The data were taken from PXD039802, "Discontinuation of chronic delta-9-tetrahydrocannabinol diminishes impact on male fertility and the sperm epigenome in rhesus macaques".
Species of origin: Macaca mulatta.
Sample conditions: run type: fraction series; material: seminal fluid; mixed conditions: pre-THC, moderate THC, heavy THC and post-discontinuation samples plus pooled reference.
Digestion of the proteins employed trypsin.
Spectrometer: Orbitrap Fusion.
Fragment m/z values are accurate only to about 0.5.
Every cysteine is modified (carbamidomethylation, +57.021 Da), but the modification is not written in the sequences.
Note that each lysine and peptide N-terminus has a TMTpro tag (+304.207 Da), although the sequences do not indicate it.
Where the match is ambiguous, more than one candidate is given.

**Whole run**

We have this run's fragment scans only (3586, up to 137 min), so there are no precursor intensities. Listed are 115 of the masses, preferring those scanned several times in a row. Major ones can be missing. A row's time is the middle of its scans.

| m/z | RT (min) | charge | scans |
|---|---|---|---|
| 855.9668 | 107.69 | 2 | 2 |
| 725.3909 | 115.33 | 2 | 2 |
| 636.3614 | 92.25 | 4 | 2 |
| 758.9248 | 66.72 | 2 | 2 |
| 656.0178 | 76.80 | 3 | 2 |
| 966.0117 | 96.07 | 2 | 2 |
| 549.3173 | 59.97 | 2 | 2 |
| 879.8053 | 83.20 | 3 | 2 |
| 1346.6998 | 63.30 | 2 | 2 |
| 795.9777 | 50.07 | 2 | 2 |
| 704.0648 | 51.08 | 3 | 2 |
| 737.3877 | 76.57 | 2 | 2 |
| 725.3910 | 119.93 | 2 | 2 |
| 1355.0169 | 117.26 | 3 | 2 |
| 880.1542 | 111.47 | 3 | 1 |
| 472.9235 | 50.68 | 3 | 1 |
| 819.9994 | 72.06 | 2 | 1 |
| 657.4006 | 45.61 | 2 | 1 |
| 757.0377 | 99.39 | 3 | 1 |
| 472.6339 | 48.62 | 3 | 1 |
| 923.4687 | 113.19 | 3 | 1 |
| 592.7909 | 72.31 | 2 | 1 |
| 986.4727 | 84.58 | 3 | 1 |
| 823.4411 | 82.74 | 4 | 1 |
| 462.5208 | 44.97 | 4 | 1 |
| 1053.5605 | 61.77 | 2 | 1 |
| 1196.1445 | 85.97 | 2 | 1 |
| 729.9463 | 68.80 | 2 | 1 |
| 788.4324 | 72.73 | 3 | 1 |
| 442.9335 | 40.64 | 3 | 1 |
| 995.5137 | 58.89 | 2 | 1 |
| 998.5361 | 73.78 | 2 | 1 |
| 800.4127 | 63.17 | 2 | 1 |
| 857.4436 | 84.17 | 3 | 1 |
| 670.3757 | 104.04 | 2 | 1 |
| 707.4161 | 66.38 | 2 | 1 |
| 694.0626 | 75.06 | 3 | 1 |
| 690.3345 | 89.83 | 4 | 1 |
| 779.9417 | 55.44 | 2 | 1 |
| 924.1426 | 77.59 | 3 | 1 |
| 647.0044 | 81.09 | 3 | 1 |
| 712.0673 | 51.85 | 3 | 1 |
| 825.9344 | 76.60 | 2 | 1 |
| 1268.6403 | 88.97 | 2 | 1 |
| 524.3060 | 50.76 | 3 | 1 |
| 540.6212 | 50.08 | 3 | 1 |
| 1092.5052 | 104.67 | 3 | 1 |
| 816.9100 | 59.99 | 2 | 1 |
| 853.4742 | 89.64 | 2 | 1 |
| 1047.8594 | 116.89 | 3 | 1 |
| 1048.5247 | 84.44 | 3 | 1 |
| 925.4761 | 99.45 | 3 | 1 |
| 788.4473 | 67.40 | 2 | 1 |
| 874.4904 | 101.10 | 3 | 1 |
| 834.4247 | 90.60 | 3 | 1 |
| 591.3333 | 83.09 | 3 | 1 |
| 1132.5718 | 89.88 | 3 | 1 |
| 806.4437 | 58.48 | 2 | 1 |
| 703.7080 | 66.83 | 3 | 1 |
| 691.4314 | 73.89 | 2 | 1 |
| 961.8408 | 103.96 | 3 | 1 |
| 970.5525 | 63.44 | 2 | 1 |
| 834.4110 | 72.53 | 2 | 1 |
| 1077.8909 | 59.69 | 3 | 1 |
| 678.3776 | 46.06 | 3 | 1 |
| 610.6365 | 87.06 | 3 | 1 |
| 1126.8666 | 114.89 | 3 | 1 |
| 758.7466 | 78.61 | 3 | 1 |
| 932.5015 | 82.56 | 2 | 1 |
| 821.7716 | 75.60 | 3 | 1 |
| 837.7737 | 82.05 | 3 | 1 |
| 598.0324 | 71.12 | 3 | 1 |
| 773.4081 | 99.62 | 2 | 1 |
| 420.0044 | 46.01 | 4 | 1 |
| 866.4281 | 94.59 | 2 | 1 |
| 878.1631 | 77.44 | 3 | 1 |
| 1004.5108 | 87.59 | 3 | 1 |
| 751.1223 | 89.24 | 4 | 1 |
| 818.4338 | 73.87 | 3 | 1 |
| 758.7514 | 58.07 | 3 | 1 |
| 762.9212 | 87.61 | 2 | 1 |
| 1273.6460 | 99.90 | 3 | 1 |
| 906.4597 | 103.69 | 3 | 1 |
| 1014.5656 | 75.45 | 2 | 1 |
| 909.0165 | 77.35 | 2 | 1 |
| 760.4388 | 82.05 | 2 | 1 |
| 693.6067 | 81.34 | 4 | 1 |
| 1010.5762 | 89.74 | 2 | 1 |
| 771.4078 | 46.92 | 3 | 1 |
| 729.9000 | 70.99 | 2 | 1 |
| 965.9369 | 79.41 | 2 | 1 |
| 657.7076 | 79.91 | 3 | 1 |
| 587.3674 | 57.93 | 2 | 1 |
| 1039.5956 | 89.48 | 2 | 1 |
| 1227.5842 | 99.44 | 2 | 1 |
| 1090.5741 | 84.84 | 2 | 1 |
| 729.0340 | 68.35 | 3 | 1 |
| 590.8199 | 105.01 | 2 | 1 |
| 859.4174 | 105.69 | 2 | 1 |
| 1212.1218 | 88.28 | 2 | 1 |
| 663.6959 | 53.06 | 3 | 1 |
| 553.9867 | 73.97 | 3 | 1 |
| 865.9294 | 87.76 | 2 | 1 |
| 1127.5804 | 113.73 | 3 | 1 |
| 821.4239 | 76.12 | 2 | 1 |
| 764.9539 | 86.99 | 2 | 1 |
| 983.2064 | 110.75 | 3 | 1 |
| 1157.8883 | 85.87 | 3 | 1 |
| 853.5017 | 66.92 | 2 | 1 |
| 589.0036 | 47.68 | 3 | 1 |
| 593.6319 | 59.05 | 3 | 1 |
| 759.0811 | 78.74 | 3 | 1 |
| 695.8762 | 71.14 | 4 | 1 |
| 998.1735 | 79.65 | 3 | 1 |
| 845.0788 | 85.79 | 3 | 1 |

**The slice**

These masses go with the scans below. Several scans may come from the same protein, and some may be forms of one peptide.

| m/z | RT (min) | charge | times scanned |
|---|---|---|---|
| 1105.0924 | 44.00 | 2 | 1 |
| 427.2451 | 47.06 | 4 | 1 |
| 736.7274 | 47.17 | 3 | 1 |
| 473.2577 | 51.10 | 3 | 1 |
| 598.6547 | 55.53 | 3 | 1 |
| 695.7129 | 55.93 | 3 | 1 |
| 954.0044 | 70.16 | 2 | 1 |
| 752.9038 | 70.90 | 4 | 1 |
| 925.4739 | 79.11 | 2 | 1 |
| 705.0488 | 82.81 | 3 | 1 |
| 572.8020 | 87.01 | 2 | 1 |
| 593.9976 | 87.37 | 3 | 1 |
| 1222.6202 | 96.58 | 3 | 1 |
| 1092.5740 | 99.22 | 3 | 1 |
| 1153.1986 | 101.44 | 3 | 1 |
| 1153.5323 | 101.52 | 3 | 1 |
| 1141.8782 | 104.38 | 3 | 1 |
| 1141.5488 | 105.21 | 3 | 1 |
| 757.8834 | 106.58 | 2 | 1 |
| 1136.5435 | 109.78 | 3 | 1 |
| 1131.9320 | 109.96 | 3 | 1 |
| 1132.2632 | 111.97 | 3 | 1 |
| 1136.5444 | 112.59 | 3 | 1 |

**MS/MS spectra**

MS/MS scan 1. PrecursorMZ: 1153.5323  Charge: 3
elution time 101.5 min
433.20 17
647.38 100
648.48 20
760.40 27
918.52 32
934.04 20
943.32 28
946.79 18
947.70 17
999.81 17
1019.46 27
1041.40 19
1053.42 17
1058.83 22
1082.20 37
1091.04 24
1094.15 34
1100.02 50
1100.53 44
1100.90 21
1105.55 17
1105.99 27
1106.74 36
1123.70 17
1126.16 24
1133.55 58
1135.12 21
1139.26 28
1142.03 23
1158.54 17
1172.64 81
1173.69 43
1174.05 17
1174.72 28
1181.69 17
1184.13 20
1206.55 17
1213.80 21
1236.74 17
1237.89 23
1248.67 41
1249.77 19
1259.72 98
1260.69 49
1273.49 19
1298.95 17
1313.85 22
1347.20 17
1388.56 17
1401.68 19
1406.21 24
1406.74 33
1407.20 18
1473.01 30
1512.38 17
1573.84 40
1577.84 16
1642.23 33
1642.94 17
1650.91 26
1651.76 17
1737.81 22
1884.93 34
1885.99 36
Assigned peaks: 647.38 y5, 760.40 y6, 1172.64 y9, 1259.72 y10, 1573.84 y13, 1105.55 y18++, 433.20 b1, 918.52 b5, 1019.46 b6, 1248.67 b8, 1650.91 b11, 1737.81 b12, 1884.93 b13, 943.32 b13++, 1100.02 b16++, 1406.21 b21++, 1642.23 b25++, 934.04 b13-H2O++, 1091.04 b16-H2O++, 648.48 y5 M+1, 1173.69 y9 M+1, 1249.77 b8 M+1, 1260.69 y10 M+1, 1651.76 b11 M+1, 1885.99 b13 M+1
First choice: QSPDWTTQNCQSFGQESPEWITQGWR at M+1 - high
Protein: Membrane spanning 4-domains A14 (MS4A14, F6Q9P2)

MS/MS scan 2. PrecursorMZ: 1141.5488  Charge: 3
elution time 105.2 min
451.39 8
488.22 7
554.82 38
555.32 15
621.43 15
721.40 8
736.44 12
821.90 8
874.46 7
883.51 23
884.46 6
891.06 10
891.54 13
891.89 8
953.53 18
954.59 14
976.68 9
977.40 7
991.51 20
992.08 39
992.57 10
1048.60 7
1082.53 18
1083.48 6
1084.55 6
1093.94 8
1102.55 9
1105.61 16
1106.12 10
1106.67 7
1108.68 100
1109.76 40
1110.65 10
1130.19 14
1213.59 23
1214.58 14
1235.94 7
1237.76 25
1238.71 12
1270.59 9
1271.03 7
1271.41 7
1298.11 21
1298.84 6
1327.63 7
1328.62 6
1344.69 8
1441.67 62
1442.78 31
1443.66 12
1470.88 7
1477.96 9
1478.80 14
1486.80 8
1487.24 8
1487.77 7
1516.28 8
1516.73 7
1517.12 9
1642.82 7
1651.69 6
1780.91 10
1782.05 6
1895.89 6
Assigned peaks: 451.39 y1, 621.43 y3, 736.44 y4, 883.51 y5, 954.59 y6, 1108.68 y8, 554.82 y8++, 1237.76 y9, 1642.82 y13, 821.90 y13++, 1048.60 y17++, 1105.61 y19++, 1235.94 y21++, 953.53 b5, 1082.53 b6, 1213.59 b7, 1270.59 b8, 1327.63 b9, 1441.67 b10, 1651.69 b12, 1780.91 b13, 891.06 b13++, 1486.80 b25++, 1477.96 b25-H2O++, 991.51 y16++ or b15++, 884.46 y5 M+1, 1083.48 b6 M+1, 1109.76 y8 M+1, 1214.58 b7 M+1, 1238.71 y9 M+1, 1328.62 b9 M+1, 1442.78 b10 M+1, 1782.05 b13 M+1
First choice: NM(ox)NCIEMGGNPLENSGFEPGAFDGLK - very high
Protein: Biglycan (BGN, F7ESZ3)

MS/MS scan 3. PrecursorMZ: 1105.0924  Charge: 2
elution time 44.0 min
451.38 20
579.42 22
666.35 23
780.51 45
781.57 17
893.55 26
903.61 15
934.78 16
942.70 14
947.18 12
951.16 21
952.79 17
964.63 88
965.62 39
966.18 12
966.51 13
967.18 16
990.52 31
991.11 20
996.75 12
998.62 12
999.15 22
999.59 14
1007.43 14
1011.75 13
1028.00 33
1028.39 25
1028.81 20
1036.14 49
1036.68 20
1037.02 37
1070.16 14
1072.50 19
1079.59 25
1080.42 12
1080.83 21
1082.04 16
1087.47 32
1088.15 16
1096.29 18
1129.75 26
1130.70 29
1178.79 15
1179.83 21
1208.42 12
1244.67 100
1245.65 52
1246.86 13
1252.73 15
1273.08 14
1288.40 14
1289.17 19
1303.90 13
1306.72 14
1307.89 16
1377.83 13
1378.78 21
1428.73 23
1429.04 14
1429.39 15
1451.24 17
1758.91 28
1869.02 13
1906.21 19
Assigned peaks: 451.38 y1, 579.42 y2, 666.35 y3, 780.51 y4, 893.55 y5, 964.63 y6, 1079.59 y7, 1178.79 y8, 1306.72 y9, 1377.83 y10, 1129.75 b8, 1244.67 b9, 1428.73 b11, 781.57 y4 M+1, 965.62 y6 M+1, 1080.42 y7 M+1, 1245.65 b9 M+1
First choice: HGTCAAQVDALNSQK at M+1 - very high
Protein: Ribonuclease T2 (RNASET2, F7ASF6)

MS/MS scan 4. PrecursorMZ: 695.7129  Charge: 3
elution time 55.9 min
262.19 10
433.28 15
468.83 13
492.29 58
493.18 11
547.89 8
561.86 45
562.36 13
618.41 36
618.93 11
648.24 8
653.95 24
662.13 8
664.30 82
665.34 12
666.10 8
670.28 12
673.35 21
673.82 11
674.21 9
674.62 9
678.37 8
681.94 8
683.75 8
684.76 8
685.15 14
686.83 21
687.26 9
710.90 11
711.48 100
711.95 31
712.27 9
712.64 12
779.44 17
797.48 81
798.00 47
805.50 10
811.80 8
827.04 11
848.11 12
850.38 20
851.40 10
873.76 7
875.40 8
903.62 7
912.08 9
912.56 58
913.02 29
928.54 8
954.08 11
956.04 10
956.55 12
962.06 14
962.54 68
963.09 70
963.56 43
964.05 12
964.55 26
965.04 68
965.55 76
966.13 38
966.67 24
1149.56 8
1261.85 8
Assigned peaks: 262.19 y2, 492.29 y4, 664.30 y6, 779.44 y7, 850.38 y8, 1149.56 y10, 827.04 y12++, 433.28 b1, 468.83 b3++, 561.86 b4++, 618.41 b5++, 653.95 b6++, 711.48 b7++, 797.48 b9++, 848.11 b10++, 912.56 b11++, 956.04 b12++, 903.62 b11-H2O++, 493.18 y4 M+1, 665.34 y6 M+1, 851.40 y8 M+1
First choice: QKAWLADGDTESR - very high
Protein: Ribonuclease T2 (RNASET2, F7ASF6)

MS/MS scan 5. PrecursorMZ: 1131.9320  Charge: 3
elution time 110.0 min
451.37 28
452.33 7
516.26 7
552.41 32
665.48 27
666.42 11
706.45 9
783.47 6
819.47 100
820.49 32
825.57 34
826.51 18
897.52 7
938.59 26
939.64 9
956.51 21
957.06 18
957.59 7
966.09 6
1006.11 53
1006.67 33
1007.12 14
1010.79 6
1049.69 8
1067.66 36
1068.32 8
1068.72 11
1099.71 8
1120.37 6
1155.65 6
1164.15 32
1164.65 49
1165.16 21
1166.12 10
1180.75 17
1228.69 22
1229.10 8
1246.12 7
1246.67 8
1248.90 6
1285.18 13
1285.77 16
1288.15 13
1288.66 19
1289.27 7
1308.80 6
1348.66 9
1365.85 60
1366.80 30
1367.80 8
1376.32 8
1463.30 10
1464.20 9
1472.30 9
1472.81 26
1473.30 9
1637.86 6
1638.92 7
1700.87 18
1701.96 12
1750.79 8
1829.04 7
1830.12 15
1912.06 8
Assigned peaks: 451.37 y1, 552.41 y2, 665.48 y3, 825.57 y4, 938.59 y5, 1067.66 y6, 1180.75 y7, 1308.80 y8, 1365.85 y9, 783.47 y11++, 1288.66 y20++, 706.45 b3, 819.47 b4, 1472.81 b10, 1700.87 b12, 1829.04 b13, 1164.15 b18++, 1285.18 b20++, 1472.30 b23++, 1049.69 y6-H2O, 1912.06 b14-H2O, 956.51 b14-H2O++, 1006.11 b15-H2O++, 1463.30 b23-H2O++, 1228.69 b8 or b19++, 452.33 y1 M+1, 666.42 y3 M+1, 820.49 b4 M+1, 826.51 y4 M+1, 939.64 y5 M+1, 1366.80 y9 M+1, 1701.96 b12 M+1
First choice: IQCLPPSQDEEVQTVGQIELCLTK - very high
Protein: Ribonuclease T2 (RNASET2, F7ASF6)

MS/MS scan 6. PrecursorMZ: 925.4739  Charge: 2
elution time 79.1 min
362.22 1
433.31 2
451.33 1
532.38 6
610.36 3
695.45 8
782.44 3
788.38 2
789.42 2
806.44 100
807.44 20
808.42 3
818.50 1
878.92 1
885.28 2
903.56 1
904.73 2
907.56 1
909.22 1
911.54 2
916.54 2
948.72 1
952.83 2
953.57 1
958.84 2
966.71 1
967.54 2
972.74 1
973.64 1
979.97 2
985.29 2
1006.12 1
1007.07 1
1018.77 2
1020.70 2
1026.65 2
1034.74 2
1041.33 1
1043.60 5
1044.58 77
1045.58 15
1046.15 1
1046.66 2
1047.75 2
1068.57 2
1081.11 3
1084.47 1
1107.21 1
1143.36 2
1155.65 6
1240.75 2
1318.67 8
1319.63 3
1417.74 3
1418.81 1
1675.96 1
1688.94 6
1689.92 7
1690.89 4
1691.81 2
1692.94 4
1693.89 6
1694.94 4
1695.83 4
Assigned peaks: 610.36 y5, 806.44 y7, 1155.65 y10, 1318.67 y11, 1417.74 y12, 433.31 b2, 532.38 b3, 695.45 b4, 782.44 b5, 1044.58 b7, 1240.75 b9, 788.38 y7-H2O, 789.42 y7-NH3, 916.54 precursor-H2O++, 807.44 y7 M+1, 1045.58 b7 M+1, 1319.63 y11 M+1, 1418.81 y12 M+1
First choice: GAVYSFDPVGSYQR - very high
Protein: Proteasome subunit beta (PSMB1, G7MR84)

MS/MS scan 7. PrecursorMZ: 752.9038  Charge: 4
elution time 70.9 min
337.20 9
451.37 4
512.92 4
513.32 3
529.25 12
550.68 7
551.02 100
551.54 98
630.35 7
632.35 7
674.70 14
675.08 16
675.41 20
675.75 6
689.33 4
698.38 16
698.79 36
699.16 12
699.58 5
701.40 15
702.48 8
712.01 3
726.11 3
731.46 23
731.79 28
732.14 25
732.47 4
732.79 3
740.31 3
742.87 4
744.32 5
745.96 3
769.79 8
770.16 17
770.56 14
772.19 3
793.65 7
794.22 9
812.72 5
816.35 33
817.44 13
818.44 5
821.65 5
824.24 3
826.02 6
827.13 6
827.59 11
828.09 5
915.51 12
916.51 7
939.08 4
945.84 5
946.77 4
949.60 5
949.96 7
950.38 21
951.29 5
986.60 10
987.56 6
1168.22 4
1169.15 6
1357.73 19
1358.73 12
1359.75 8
Assigned peaks: none
First choice: unidentified

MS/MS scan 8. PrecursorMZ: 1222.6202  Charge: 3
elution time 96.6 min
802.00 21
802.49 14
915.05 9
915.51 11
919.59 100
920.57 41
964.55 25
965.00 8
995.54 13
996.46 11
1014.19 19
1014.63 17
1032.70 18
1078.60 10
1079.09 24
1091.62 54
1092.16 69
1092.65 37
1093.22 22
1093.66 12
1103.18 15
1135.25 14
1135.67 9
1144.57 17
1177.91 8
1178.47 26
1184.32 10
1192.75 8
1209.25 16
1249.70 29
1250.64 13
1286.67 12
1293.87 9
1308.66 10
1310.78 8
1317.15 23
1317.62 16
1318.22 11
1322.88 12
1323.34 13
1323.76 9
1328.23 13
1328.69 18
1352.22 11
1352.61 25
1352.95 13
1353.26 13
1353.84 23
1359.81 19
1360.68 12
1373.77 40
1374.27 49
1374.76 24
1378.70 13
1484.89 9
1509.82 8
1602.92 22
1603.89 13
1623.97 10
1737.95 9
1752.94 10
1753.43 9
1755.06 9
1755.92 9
Assigned peaks: 919.59 y5, 1032.70 y6, 1192.75 y7, 1249.70 y8, 1378.70 y9, 1509.82 y10, 1737.95 y12, 1359.81 b6, 1602.92 b8, 802.00 b8++, 915.05 b10++, 964.55 b11++, 1014.19 b12++, 1078.60 b13++, 1317.15 b17++, 1373.77 b18++, 1177.91 b22+++, 1144.57 y17-H2O++ or b14++, 920.57 y5 M+1, 1250.64 y8 M+1, 1360.68 b6 M+1, 1603.89 b8 M+1
First choice: DTNKYEGWPEVVEMEGCIPQKQD at M+1 - moderate or DTN(deam)KYEGWPEVVEMEGCIPQKQD - very low
The 1 Da shift has two readings: isotope or deamidation.
Protein: FAM3 metabolism regulating signaling molecule C (FAM3C, A0A5K1U705)

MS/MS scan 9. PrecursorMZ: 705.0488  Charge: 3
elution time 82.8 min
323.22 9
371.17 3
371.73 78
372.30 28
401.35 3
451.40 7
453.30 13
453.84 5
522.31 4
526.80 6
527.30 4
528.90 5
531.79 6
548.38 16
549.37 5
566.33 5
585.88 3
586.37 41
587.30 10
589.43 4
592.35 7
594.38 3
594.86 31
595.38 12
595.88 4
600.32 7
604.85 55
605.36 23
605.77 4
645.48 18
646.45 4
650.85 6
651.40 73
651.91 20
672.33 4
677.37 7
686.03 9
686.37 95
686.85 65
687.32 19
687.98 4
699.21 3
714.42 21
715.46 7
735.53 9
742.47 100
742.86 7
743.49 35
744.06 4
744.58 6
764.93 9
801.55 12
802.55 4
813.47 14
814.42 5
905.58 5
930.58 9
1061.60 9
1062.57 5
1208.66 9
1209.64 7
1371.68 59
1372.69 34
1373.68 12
Assigned peaks: 451.40 y1, 548.38 y2, 645.48 y3, 323.22 y3++, 742.47 y4, 371.73 y4++, 905.58 y5, 453.30 y5++, 526.80 y6++, 1061.60 b7, 1208.66 b8, 604.85 b8++, 1371.68 b9, 686.37 b9++, 522.31 b7-H2O++, 677.37 b9-H2O++, 549.37 y2 M+1, 646.45 y3 M+1, 1062.57 b7 M+1, 1209.64 b8 M+1, 1372.69 b9 M+1
First choice: VCEDGPVFYPPPK - very high
Protein: Ribonuclease T2 (RNASET2, F7ASF6)

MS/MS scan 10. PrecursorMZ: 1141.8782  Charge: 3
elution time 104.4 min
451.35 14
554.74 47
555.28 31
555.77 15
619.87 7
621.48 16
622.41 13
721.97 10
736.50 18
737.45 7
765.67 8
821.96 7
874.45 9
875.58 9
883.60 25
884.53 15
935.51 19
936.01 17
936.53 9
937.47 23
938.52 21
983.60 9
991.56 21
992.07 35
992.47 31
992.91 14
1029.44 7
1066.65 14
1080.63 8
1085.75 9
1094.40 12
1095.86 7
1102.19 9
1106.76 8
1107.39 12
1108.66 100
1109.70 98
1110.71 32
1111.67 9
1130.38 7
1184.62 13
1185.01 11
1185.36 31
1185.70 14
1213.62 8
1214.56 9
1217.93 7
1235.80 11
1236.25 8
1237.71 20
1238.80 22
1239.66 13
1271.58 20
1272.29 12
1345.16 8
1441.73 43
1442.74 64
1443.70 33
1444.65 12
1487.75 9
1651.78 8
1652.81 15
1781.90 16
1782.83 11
Assigned peaks: 451.35 y1, 621.48 y3, 736.50 y4, 883.60 y5, 1108.66 y8, 554.74 y8++, 1237.71 y9, 1441.73 y11, 821.96 y13++, 991.56 y16++, 937.47 b5, 1066.65 b6, 1213.62 b7, 1442.74 b10, 1652.81 b12, 1781.90 b13, 1094.40 b17++, 1235.80 b20++ or y21-NH3++, 737.45 y4 M+1, 884.53 y5 M+1, 1443.70 b10 M+1, 1782.83 b13 M+1
First choice: NMNCIEM(ox)GGN(deam)PLENSGFEPGAFDGLK - very low or N(deam)MNCIEM(ox)GGNPLENSGFEPGAFDGLK - very low or NMN(deam)CIEM(ox)GGNPLENSGFEPGAFDGLK - very low
These differ only in where the modification sits.
Protein: Biglycan (BGN, F7ESZ3)

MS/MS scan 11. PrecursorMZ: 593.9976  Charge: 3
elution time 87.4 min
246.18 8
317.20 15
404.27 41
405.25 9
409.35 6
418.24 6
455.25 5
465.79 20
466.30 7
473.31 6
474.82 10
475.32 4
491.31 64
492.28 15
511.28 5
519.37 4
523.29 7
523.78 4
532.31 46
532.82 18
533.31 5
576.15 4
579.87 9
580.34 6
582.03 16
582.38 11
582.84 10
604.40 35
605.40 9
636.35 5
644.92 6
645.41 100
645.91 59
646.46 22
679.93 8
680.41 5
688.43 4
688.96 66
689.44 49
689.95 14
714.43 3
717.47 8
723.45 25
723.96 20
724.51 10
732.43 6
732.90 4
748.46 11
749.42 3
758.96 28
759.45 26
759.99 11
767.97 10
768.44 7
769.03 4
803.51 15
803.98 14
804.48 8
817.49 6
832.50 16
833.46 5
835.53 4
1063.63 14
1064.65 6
Assigned peaks: 246.18 y2, 317.20 y3, 404.27 y4, 491.31 y5, 604.40 y6, 717.47 y7, 832.50 y8, 519.37 b2, 748.46 b4, 835.53 b5, 474.82 b6++, 1063.63 b7, 532.31 b7++, 645.41 b9++, 732.43 b11++, 767.97 b12++, 803.51 b13++, 817.49 b5-H2O, 523.29 b7-H2O++, 579.87 b8-H2O++, 723.45 b11-H2O++, 758.96 b12-H2O++, 679.93 b10-H2O++ or y13-H2O++, 688.96 y13++ or b10++, 405.25 y4 M+1, 492.28 y5 M+1, 605.40 y6 M+1, 749.42 b4 M+1, 833.46 y8 M+1, 1064.65 b7 M+1
First choice: VDTQSLDLLSSAAR - very high
Protein: Prominin 2 (PROM2, A0A5F8ALX6)

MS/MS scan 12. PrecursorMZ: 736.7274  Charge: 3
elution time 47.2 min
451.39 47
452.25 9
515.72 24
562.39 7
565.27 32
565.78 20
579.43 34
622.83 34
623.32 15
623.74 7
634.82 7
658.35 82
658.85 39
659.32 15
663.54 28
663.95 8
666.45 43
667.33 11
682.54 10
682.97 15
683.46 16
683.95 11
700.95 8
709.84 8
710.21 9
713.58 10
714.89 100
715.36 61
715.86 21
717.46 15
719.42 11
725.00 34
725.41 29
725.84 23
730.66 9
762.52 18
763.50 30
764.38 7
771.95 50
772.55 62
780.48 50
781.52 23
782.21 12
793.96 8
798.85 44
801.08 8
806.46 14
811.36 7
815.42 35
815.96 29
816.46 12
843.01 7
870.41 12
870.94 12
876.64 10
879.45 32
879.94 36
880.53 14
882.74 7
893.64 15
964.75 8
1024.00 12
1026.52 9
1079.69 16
Assigned peaks: 451.39 y1, 579.43 y2, 666.45 y3, 780.48 y4, 893.64 y5, 964.75 y6, 1079.69 y7, 725.00 y11++, 515.72 b7++, 565.27 b8++, 622.83 b9++, 658.35 b10++, 714.89 b11++, 771.95 b12++, 815.42 b13++, 879.45 b14++, 562.39 y2-NH3, 762.52 y4-H2O, 452.25 y1 M+1, 667.33 y3 M+1, 781.52 y4 M+1
First choice: HGTCAAQVDALNSQK - very high
Protein: Ribonuclease T2 (RNASET2, F7ASF6)

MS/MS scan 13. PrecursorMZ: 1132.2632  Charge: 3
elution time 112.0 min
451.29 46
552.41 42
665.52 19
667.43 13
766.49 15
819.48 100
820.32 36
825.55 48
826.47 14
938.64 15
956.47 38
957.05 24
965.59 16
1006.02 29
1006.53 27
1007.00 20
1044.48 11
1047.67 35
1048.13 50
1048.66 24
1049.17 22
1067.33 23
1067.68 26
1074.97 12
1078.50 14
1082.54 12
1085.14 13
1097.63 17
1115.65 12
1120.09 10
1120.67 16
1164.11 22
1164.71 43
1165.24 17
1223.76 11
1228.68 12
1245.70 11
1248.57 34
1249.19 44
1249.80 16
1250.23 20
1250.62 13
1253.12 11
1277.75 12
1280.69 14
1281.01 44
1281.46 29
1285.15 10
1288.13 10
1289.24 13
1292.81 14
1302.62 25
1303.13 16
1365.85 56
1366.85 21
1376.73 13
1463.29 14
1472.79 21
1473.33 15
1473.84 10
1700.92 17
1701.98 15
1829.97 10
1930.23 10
Assigned peaks: 451.29 y1, 552.41 y2, 665.52 y3, 825.55 y4, 938.64 y5, 1067.68 y6, 1365.85 y9, 1288.13 y20++, 819.48 b4, 1472.79 b10, 1700.92 b12, 965.59 b14++, 1164.11 b18++, 1285.15 b20++, 956.47 b14-H2O++, 1006.02 b15-H2O++, 1463.29 b23-H2O++, 1228.68 b8 or b19++, 820.32 b4 M+1, 826.47 y4 M+1, 1366.85 y9 M+1, 1701.98 b12 M+1
First choice: IQCLPPSQDEEVQTVGQIELCLTK at M+1 - low or IQ(deam)CLPPSQDEEVQTVGQIELCLTK - very low or IQCLPPSQ(deam)DEEVQTVGQIELCLTK - very low or IQCLPPSQDEEVQTVGQ(deam)IELCLTK - very low
Protein: Ribonuclease T2 (RNASET2, F7ASF6), if the peptide is right

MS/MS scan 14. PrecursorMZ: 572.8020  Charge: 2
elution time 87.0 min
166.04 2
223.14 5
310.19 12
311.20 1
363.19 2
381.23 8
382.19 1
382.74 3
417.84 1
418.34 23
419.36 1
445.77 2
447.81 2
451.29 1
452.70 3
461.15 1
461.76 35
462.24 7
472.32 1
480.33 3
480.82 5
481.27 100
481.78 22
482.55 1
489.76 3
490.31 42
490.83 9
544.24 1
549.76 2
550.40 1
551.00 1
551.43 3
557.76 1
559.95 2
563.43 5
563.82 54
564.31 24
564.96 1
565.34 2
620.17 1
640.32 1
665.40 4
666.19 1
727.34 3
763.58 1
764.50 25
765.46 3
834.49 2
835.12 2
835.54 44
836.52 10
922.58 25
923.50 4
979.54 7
Assigned peaks: 166.04 y1, 223.14 y2, 310.19 y3, 835.54 b5, 922.58 b6, 979.54 b7, 563.82 precursor-H2O++, 836.52 b5 M+1, 923.50 b6 M+1
First choice: TVIGCSGF - high
Protein: Proteasome subunit beta (PSMB1, G7MR84)

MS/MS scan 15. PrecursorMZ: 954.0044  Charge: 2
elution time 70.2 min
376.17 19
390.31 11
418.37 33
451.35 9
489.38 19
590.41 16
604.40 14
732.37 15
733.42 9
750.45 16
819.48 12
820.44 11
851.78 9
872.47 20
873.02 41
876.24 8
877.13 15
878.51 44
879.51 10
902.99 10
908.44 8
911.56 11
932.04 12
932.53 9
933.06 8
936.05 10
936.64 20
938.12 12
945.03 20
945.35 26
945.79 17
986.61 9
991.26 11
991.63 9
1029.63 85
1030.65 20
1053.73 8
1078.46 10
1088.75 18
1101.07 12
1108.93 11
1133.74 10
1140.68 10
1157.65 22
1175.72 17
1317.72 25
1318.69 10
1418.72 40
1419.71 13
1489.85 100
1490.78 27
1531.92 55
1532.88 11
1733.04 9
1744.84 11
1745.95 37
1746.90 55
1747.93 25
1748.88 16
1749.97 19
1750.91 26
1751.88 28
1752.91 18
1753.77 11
Assigned peaks: 376.17 y3, 604.40 y5, 732.37 y7, 819.48 y8, 932.53 y9, 1029.63 y10, 1157.65 y11, 1317.72 y12, 1418.72 y13, 1489.85 y14, 418.37 b1, 489.38 b2, 590.41 b3, 750.45 b4, 878.51 b5, 1088.75 b7, 1175.72 b8, 1531.92 b12, 1733.04 b14, 390.31 a1, 945.35 precursor-H2O++, 733.42 y7 M+1, 879.51 b5 M+1, 1030.65 y10 M+1, 1318.69 y12 M+1, 1419.71 y13 M+1, 1490.78 y14 M+1, 1532.88 b12 M+1
First choice: IATCQPLSGALDNSR - very high
Protein: Prominin 2 (PROM2, A0A5F8ALX6)

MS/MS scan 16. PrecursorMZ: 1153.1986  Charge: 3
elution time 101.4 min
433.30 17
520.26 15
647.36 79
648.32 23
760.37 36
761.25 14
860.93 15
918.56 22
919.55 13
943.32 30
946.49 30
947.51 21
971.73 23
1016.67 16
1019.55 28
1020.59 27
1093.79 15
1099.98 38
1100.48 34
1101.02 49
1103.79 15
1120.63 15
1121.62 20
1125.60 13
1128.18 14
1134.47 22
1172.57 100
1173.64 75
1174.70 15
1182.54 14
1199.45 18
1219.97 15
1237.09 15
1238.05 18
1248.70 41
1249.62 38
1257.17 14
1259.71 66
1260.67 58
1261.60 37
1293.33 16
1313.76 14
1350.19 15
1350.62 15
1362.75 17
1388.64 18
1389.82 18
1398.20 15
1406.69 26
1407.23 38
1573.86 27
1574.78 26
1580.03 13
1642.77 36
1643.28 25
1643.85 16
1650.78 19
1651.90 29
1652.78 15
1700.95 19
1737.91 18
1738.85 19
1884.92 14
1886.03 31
Assigned peaks: 647.36 y5, 760.37 y6, 946.49 y7, 1172.57 y9, 1259.71 y10, 1388.64 y11, 1573.86 y13, 860.93 y14++, 1219.97 y20++, 433.30 b1, 520.26 b2, 918.56 b5, 1019.55 b6, 1120.63 b7, 1248.70 b8, 1362.75 b9, 1650.78 b11, 1737.91 b12, 1884.92 b13, 943.32 b13++, 971.73 b14++, 1099.98 b16++, 648.32 y5 M+1, 761.25 y6 M+1, 919.55 b5 M+1, 947.51 y7 M+1, 1173.64 y9 M+1, 1249.62 b8 M+1, 1260.67 y10 M+1, 1389.82 y11 M+1, 1574.78 y13 M+1, 1738.85 b12 M+1
First choice: QSPDWTTQNCQSFGQESPEWITQGWR - very high
Protein: Membrane spanning 4-domains A14 (MS4A14, F6Q9P2)

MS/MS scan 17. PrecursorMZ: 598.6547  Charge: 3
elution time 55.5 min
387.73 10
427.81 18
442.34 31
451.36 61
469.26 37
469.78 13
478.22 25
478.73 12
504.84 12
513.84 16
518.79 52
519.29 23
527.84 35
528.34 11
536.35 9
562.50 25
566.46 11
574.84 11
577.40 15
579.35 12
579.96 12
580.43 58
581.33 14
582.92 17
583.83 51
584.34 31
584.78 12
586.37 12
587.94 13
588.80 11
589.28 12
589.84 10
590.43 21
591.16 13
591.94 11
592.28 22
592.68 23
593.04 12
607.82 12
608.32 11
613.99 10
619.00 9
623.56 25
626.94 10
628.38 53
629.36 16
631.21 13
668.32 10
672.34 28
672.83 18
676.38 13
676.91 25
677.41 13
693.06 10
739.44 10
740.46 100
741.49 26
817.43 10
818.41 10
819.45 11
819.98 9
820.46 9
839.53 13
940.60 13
Assigned peaks: 451.36 y1, 580.43 y2, 740.46 y3, 839.53 y4, 940.60 y5, 583.83 y7++, 676.91 y8++, 442.34 b1, 628.38 b2, 427.81 b4++, 527.84 b6++, 607.82 b7++, 672.34 b8++, 469.26 b5-H2O++, 518.79 b6-H2O++, 581.33 y2 M+1, 629.36 b2 M+1, 741.49 y3 M+1
First choice: HWPETVCEK - very high
Protein: Ribonuclease T2 (RNASET2, F7ASF6)

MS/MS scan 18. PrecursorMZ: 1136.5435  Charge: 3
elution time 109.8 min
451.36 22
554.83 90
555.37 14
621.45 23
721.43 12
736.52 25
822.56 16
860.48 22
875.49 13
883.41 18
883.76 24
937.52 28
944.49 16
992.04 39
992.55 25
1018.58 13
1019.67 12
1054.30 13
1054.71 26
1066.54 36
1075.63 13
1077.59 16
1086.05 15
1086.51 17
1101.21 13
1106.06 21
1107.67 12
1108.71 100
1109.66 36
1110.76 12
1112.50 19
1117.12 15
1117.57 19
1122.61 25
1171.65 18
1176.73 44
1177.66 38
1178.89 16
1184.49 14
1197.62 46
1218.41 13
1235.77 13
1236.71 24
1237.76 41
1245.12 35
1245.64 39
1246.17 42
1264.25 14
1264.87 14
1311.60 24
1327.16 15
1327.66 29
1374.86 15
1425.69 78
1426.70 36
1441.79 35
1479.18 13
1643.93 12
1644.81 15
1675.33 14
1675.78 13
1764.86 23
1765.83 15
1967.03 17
Relative to scan 2, this peptide measures about 15.02 Da lighter. The peaks in common include that scan's y1, y3, y4, y8, y8++, y9 and y19++. Shifted by that mass, divided by the ion's charge: that scan's b25++ to 1479.18.
Assigned peaks: 451.36 y1, 621.45 y3, 736.52 y4, 1108.71 y8, 554.83 y8++, 1237.76 y9, 1441.79 y11, 721.43 y11++, 1643.93 y13, 822.56 y13++, 992.04 y16++, 1077.59 y18++, 1106.06 y19++, 1171.65 y20++, 937.52 b5, 1066.54 b6, 1197.62 b7, 1311.60 b9, 1425.69 b10, 1764.86 b13, 1967.03 b15, 1086.05 b17++, 1479.18 b25++, 1327.66 b22-H2O++, 1109.66 y8 M+1, 1426.70 b10 M+1, 1644.81 y13 M+1, 1765.83 b13 M+1
First choice: NMNCIEMGGNPLEN(deam)SGFEPGAFDGLK - high
Protein: Biglycan (BGN, F7ESZ3)

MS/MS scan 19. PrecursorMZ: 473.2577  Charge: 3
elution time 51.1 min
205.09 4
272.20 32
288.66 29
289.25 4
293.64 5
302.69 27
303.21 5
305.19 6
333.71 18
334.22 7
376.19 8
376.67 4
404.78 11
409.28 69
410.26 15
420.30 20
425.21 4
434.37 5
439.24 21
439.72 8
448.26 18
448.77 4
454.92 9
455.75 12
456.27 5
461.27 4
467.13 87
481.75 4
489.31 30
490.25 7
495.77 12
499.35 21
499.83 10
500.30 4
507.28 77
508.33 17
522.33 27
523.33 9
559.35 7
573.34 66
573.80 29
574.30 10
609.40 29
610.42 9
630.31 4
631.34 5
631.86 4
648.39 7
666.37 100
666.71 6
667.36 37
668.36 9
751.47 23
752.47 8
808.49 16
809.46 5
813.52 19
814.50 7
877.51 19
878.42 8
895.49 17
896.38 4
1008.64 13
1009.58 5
Assigned peaks: 272.20 y2, 409.28 y3, 522.33 y4, 609.40 y5, 305.19 y5++, 666.37 y6, 333.71 y6++, 813.52 y7, 455.75 y8++, 499.35 y9++, 420.30 b1, 507.28 b2, 751.47 b4, 808.49 b5, 404.78 b5++, 895.49 b6, 448.26 b6++, 1008.64 b7, 573.34 b8++, 648.39 y6-H2O, 489.31 b2-H2O, 877.51 b6-H2O, 439.24 b6-H2O++, 495.77 b7-H2O++, 467.13 precursor-H2O+++, 410.26 y3 M+1, 490.25 b2-H2O M+1, 508.33 b2 M+1, 523.33 y4 M+1, 610.42 y5 M+1, 752.47 b4 M+1, 809.46 b5 M+1, 814.50 y7 M+1, 878.42 b6-H2O M+1, 896.38 b6 M+1, 1009.58 b7 M+1
First choice: DSPFGSIHPR at M+1 - high or LANFCVFSR - very low
Different peptides fit this precursor.
Protein: Sialate O-acetylesterase (EGK_07044, G7NCV8)

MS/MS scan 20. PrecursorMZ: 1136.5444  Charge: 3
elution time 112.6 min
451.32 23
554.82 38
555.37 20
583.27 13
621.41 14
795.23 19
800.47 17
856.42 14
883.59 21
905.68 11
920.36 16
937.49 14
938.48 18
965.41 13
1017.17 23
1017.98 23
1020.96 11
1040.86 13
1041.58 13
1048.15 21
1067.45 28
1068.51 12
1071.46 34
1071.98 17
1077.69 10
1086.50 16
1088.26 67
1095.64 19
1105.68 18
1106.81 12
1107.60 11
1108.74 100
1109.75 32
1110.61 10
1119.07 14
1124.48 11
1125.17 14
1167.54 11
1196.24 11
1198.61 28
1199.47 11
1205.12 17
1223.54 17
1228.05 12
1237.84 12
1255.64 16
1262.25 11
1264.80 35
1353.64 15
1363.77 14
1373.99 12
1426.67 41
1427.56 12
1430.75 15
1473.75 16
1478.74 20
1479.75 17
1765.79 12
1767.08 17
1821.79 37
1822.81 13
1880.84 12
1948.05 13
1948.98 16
The same precursor as scan 18, but 3 min later. A modification may sit on another residue here, which would move the fragments between the two sites. Shared peaks include that scan's y1, y3, y8, y8++, y9 and y19++.
Assigned peaks: 451.32 y1, 621.41 y3, 883.59 y5, 1108.74 y8, 554.82 y8++, 1237.84 y9, 1105.68 y19++, 938.48 b5, 1067.45 b6, 1198.61 b7, 1255.64 b8, 1426.67 b10, 1765.79 b13, 1068.51 b6 M+1, 1109.75 y8 M+1, 1199.47 b7 M+1, 1427.56 b10 M+1
First choice: N(deam)MNCIEMGGNPLENSGFEPGAFDGLK - low or NMN(deam)CIEMGGNPLENSGFEPGAFDGLK - very low
These differ only in where the modification sits.
Protein: Biglycan (BGN, F7ESZ3)

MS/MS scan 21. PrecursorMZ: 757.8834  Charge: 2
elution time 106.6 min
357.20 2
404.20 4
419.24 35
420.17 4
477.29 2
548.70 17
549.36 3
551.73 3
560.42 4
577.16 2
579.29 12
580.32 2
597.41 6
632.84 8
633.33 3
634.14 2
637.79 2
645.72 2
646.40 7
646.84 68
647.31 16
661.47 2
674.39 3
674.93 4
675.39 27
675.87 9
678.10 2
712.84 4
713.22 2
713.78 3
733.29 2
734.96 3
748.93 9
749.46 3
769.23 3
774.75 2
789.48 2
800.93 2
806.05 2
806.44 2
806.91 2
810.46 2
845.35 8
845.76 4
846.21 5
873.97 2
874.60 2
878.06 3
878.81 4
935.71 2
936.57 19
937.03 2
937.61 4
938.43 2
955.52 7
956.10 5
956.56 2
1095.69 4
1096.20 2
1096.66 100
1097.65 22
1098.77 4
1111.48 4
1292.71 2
Assigned peaks: 419.24 y4, 579.29 y5, 955.52 y8, 1111.48 y10, 404.20 b1, 560.42 b3, 674.39 b4, 789.48 b5, 936.57 b6, 1096.66 b7, 1292.71 b9, 646.40 a4, 748.93 precursor-H2O++, 420.17 y4 M+1, 580.32 y5 M+1, 1097.65 b7 M+1
First choice: VGVNDFCPVGF - very high
Protein: Biglycan (BGN, F7ESZ3)

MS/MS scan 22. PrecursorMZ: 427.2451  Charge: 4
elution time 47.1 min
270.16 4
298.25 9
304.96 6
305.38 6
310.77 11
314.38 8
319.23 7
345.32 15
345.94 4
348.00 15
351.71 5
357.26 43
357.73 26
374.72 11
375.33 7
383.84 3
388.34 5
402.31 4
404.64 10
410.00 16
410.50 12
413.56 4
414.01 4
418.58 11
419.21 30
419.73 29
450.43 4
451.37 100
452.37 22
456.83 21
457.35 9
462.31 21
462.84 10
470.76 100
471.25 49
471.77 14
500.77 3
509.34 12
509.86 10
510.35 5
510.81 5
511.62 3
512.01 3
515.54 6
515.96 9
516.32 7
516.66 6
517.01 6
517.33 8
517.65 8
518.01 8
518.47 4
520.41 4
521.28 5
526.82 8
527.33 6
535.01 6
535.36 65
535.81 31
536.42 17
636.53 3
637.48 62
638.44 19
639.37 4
Assigned peaks: 451.37 y1, 637.48 y2, 509.34 y5++, 345.32 b3++, 470.76 b5++, 535.36 b6++, 357.26 b6+++, 638.44 y2 M+1
First choice: LRDNHEWK - high
Protein: Ribonuclease T2 (RNASET2, F7ASF6)

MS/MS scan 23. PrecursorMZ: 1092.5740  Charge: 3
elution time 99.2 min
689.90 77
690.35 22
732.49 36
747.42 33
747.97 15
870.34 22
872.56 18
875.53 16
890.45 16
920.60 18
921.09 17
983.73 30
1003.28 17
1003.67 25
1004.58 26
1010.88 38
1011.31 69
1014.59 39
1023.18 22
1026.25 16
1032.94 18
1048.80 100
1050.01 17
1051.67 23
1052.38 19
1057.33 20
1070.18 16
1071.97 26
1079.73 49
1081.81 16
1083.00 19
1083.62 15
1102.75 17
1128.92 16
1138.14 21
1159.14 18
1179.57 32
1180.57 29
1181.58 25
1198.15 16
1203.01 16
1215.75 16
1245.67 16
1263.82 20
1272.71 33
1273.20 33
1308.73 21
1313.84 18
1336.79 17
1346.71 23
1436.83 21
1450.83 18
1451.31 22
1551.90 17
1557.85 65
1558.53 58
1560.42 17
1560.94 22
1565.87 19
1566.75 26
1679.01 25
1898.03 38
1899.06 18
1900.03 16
Assigned peaks: 689.90 y10++, 747.42 y11++, 1272.71 y21++, 1450.83 y24++, 732.49 b4, 890.45 b6, 1003.67 b7, 1102.75 b8, 1215.75 b9, 1346.71 b10, 1898.03 b15, 1336.79 b20++, 1263.82 y21-H2O++, 872.56 b6-H2O, 1004.58 b17-H2O++, 1899.06 b15 M+1
First choice: AIQDGTIVLMGTYDDGATKLNDEAR - high
Protein: FAM3 metabolism regulating signaling molecule C (FAM3C, A0A5K1U705)

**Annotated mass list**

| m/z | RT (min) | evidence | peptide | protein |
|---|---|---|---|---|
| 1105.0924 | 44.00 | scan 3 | HGTCAAQVDALNSQK at M+1 | RNASET2 |
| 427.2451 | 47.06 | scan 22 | LRDNHEWK | RNASET2 |
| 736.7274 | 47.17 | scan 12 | HGTCAAQVDALNSQK | RNASET2 |
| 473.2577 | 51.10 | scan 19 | DSPFGSIHPR at M+1 | Sialate O-acetylesterase (G7NCV8) |
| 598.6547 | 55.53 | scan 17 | HWPETVCEK | RNASET2 |
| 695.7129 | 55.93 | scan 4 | QKAWLADGDTESR | RNASET2 |
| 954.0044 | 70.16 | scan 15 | IATCQPLSGALDNSR | PROM2 |
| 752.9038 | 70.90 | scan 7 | unknown | - |
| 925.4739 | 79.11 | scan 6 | GAVYSFDPVGSYQR | PSMB1 |
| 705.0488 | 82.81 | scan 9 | VCEDGPVFYPPPK | RNASET2 |
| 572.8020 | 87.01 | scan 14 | TVIGCSGF | PSMB1 |
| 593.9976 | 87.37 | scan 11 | VDTQSLDLLSSAAR | PROM2 |
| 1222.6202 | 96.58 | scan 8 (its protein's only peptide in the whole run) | DTNKYEGWPEVVEMEGCIPQKQD at M+1 (uncertain) | FAM3C (rests on one peptide) |
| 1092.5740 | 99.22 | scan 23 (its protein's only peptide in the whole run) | AIQDGTIVLMGTYDDGATKLNDEAR | FAM3C (rests on one peptide) |
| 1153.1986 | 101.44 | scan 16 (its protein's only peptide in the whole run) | QSPDWTTQNCQSFGQESPEWITQGWR | MS4A14 (rests on one peptide) |
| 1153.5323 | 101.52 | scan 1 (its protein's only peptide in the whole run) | QSPDWTTQNCQSFGQESPEWITQGWR at M+1 | MS4A14 (rests on one peptide) |
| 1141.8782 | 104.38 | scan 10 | NMNCIEM(ox)GGN(deam)PLENSGFEPGAFDGLK (site uncertain) | BGN |
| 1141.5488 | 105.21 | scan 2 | NM(ox)NCIEMGGNPLENSGFEPGAFDGLK | BGN |
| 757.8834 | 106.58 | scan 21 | VGVNDFCPVGF | BGN |
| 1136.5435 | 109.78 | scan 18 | NMNCIEMGGNPLEN(deam)SGFEPGAFDGLK | BGN |
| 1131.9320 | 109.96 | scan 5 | IQCLPPSQDEEVQTVGQIELCLTK | RNASET2 |
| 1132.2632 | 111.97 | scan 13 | IQCLPPSQDEEVQTVGQIELCLTK at M+1 (only a guess) | RNASET2, if the peptide is right |
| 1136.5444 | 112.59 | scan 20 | N(deam)MNCIEMGGNPLENSGFEPGAFDGLK (site uncertain) | BGN |

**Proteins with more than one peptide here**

- Scans 2, 10, 18, 20 and 21: 2 peptides of Biglycan (BGN, F7ESZ3). These scans cover residues 322-347 and 453-463 of its 506 residues.
- Scans 3, 4, 5, 9, 12, 17 and 22: 6 peptides of Ribonuclease T2 (RNASET2, F7ASF6). These scans cover residues 28-35, 42-50, 118-132, 182-205, 224-236 and 240-252 of its 256 residues. Scan 13 may belong here too.
- Scans 6 and 14: 2 peptides of Proteasome subunit beta (PSMB1, G7MR84). These scans cover residues 78-85 and 147-160 of its 241 residues.
- Scans 8 and 23: 2 peptides of FAM3 metabolism regulating signaling molecule C (FAM3C, A0A5K1U705). These scans cover residues 138-162 and 205-227 of its 227 residues.
- Scans 11 and 15: 2 peptides of Prominin 2 (PROM2, A0A5F8ALX6). These scans cover residues 590-603 and 753-767 of its 834 residues.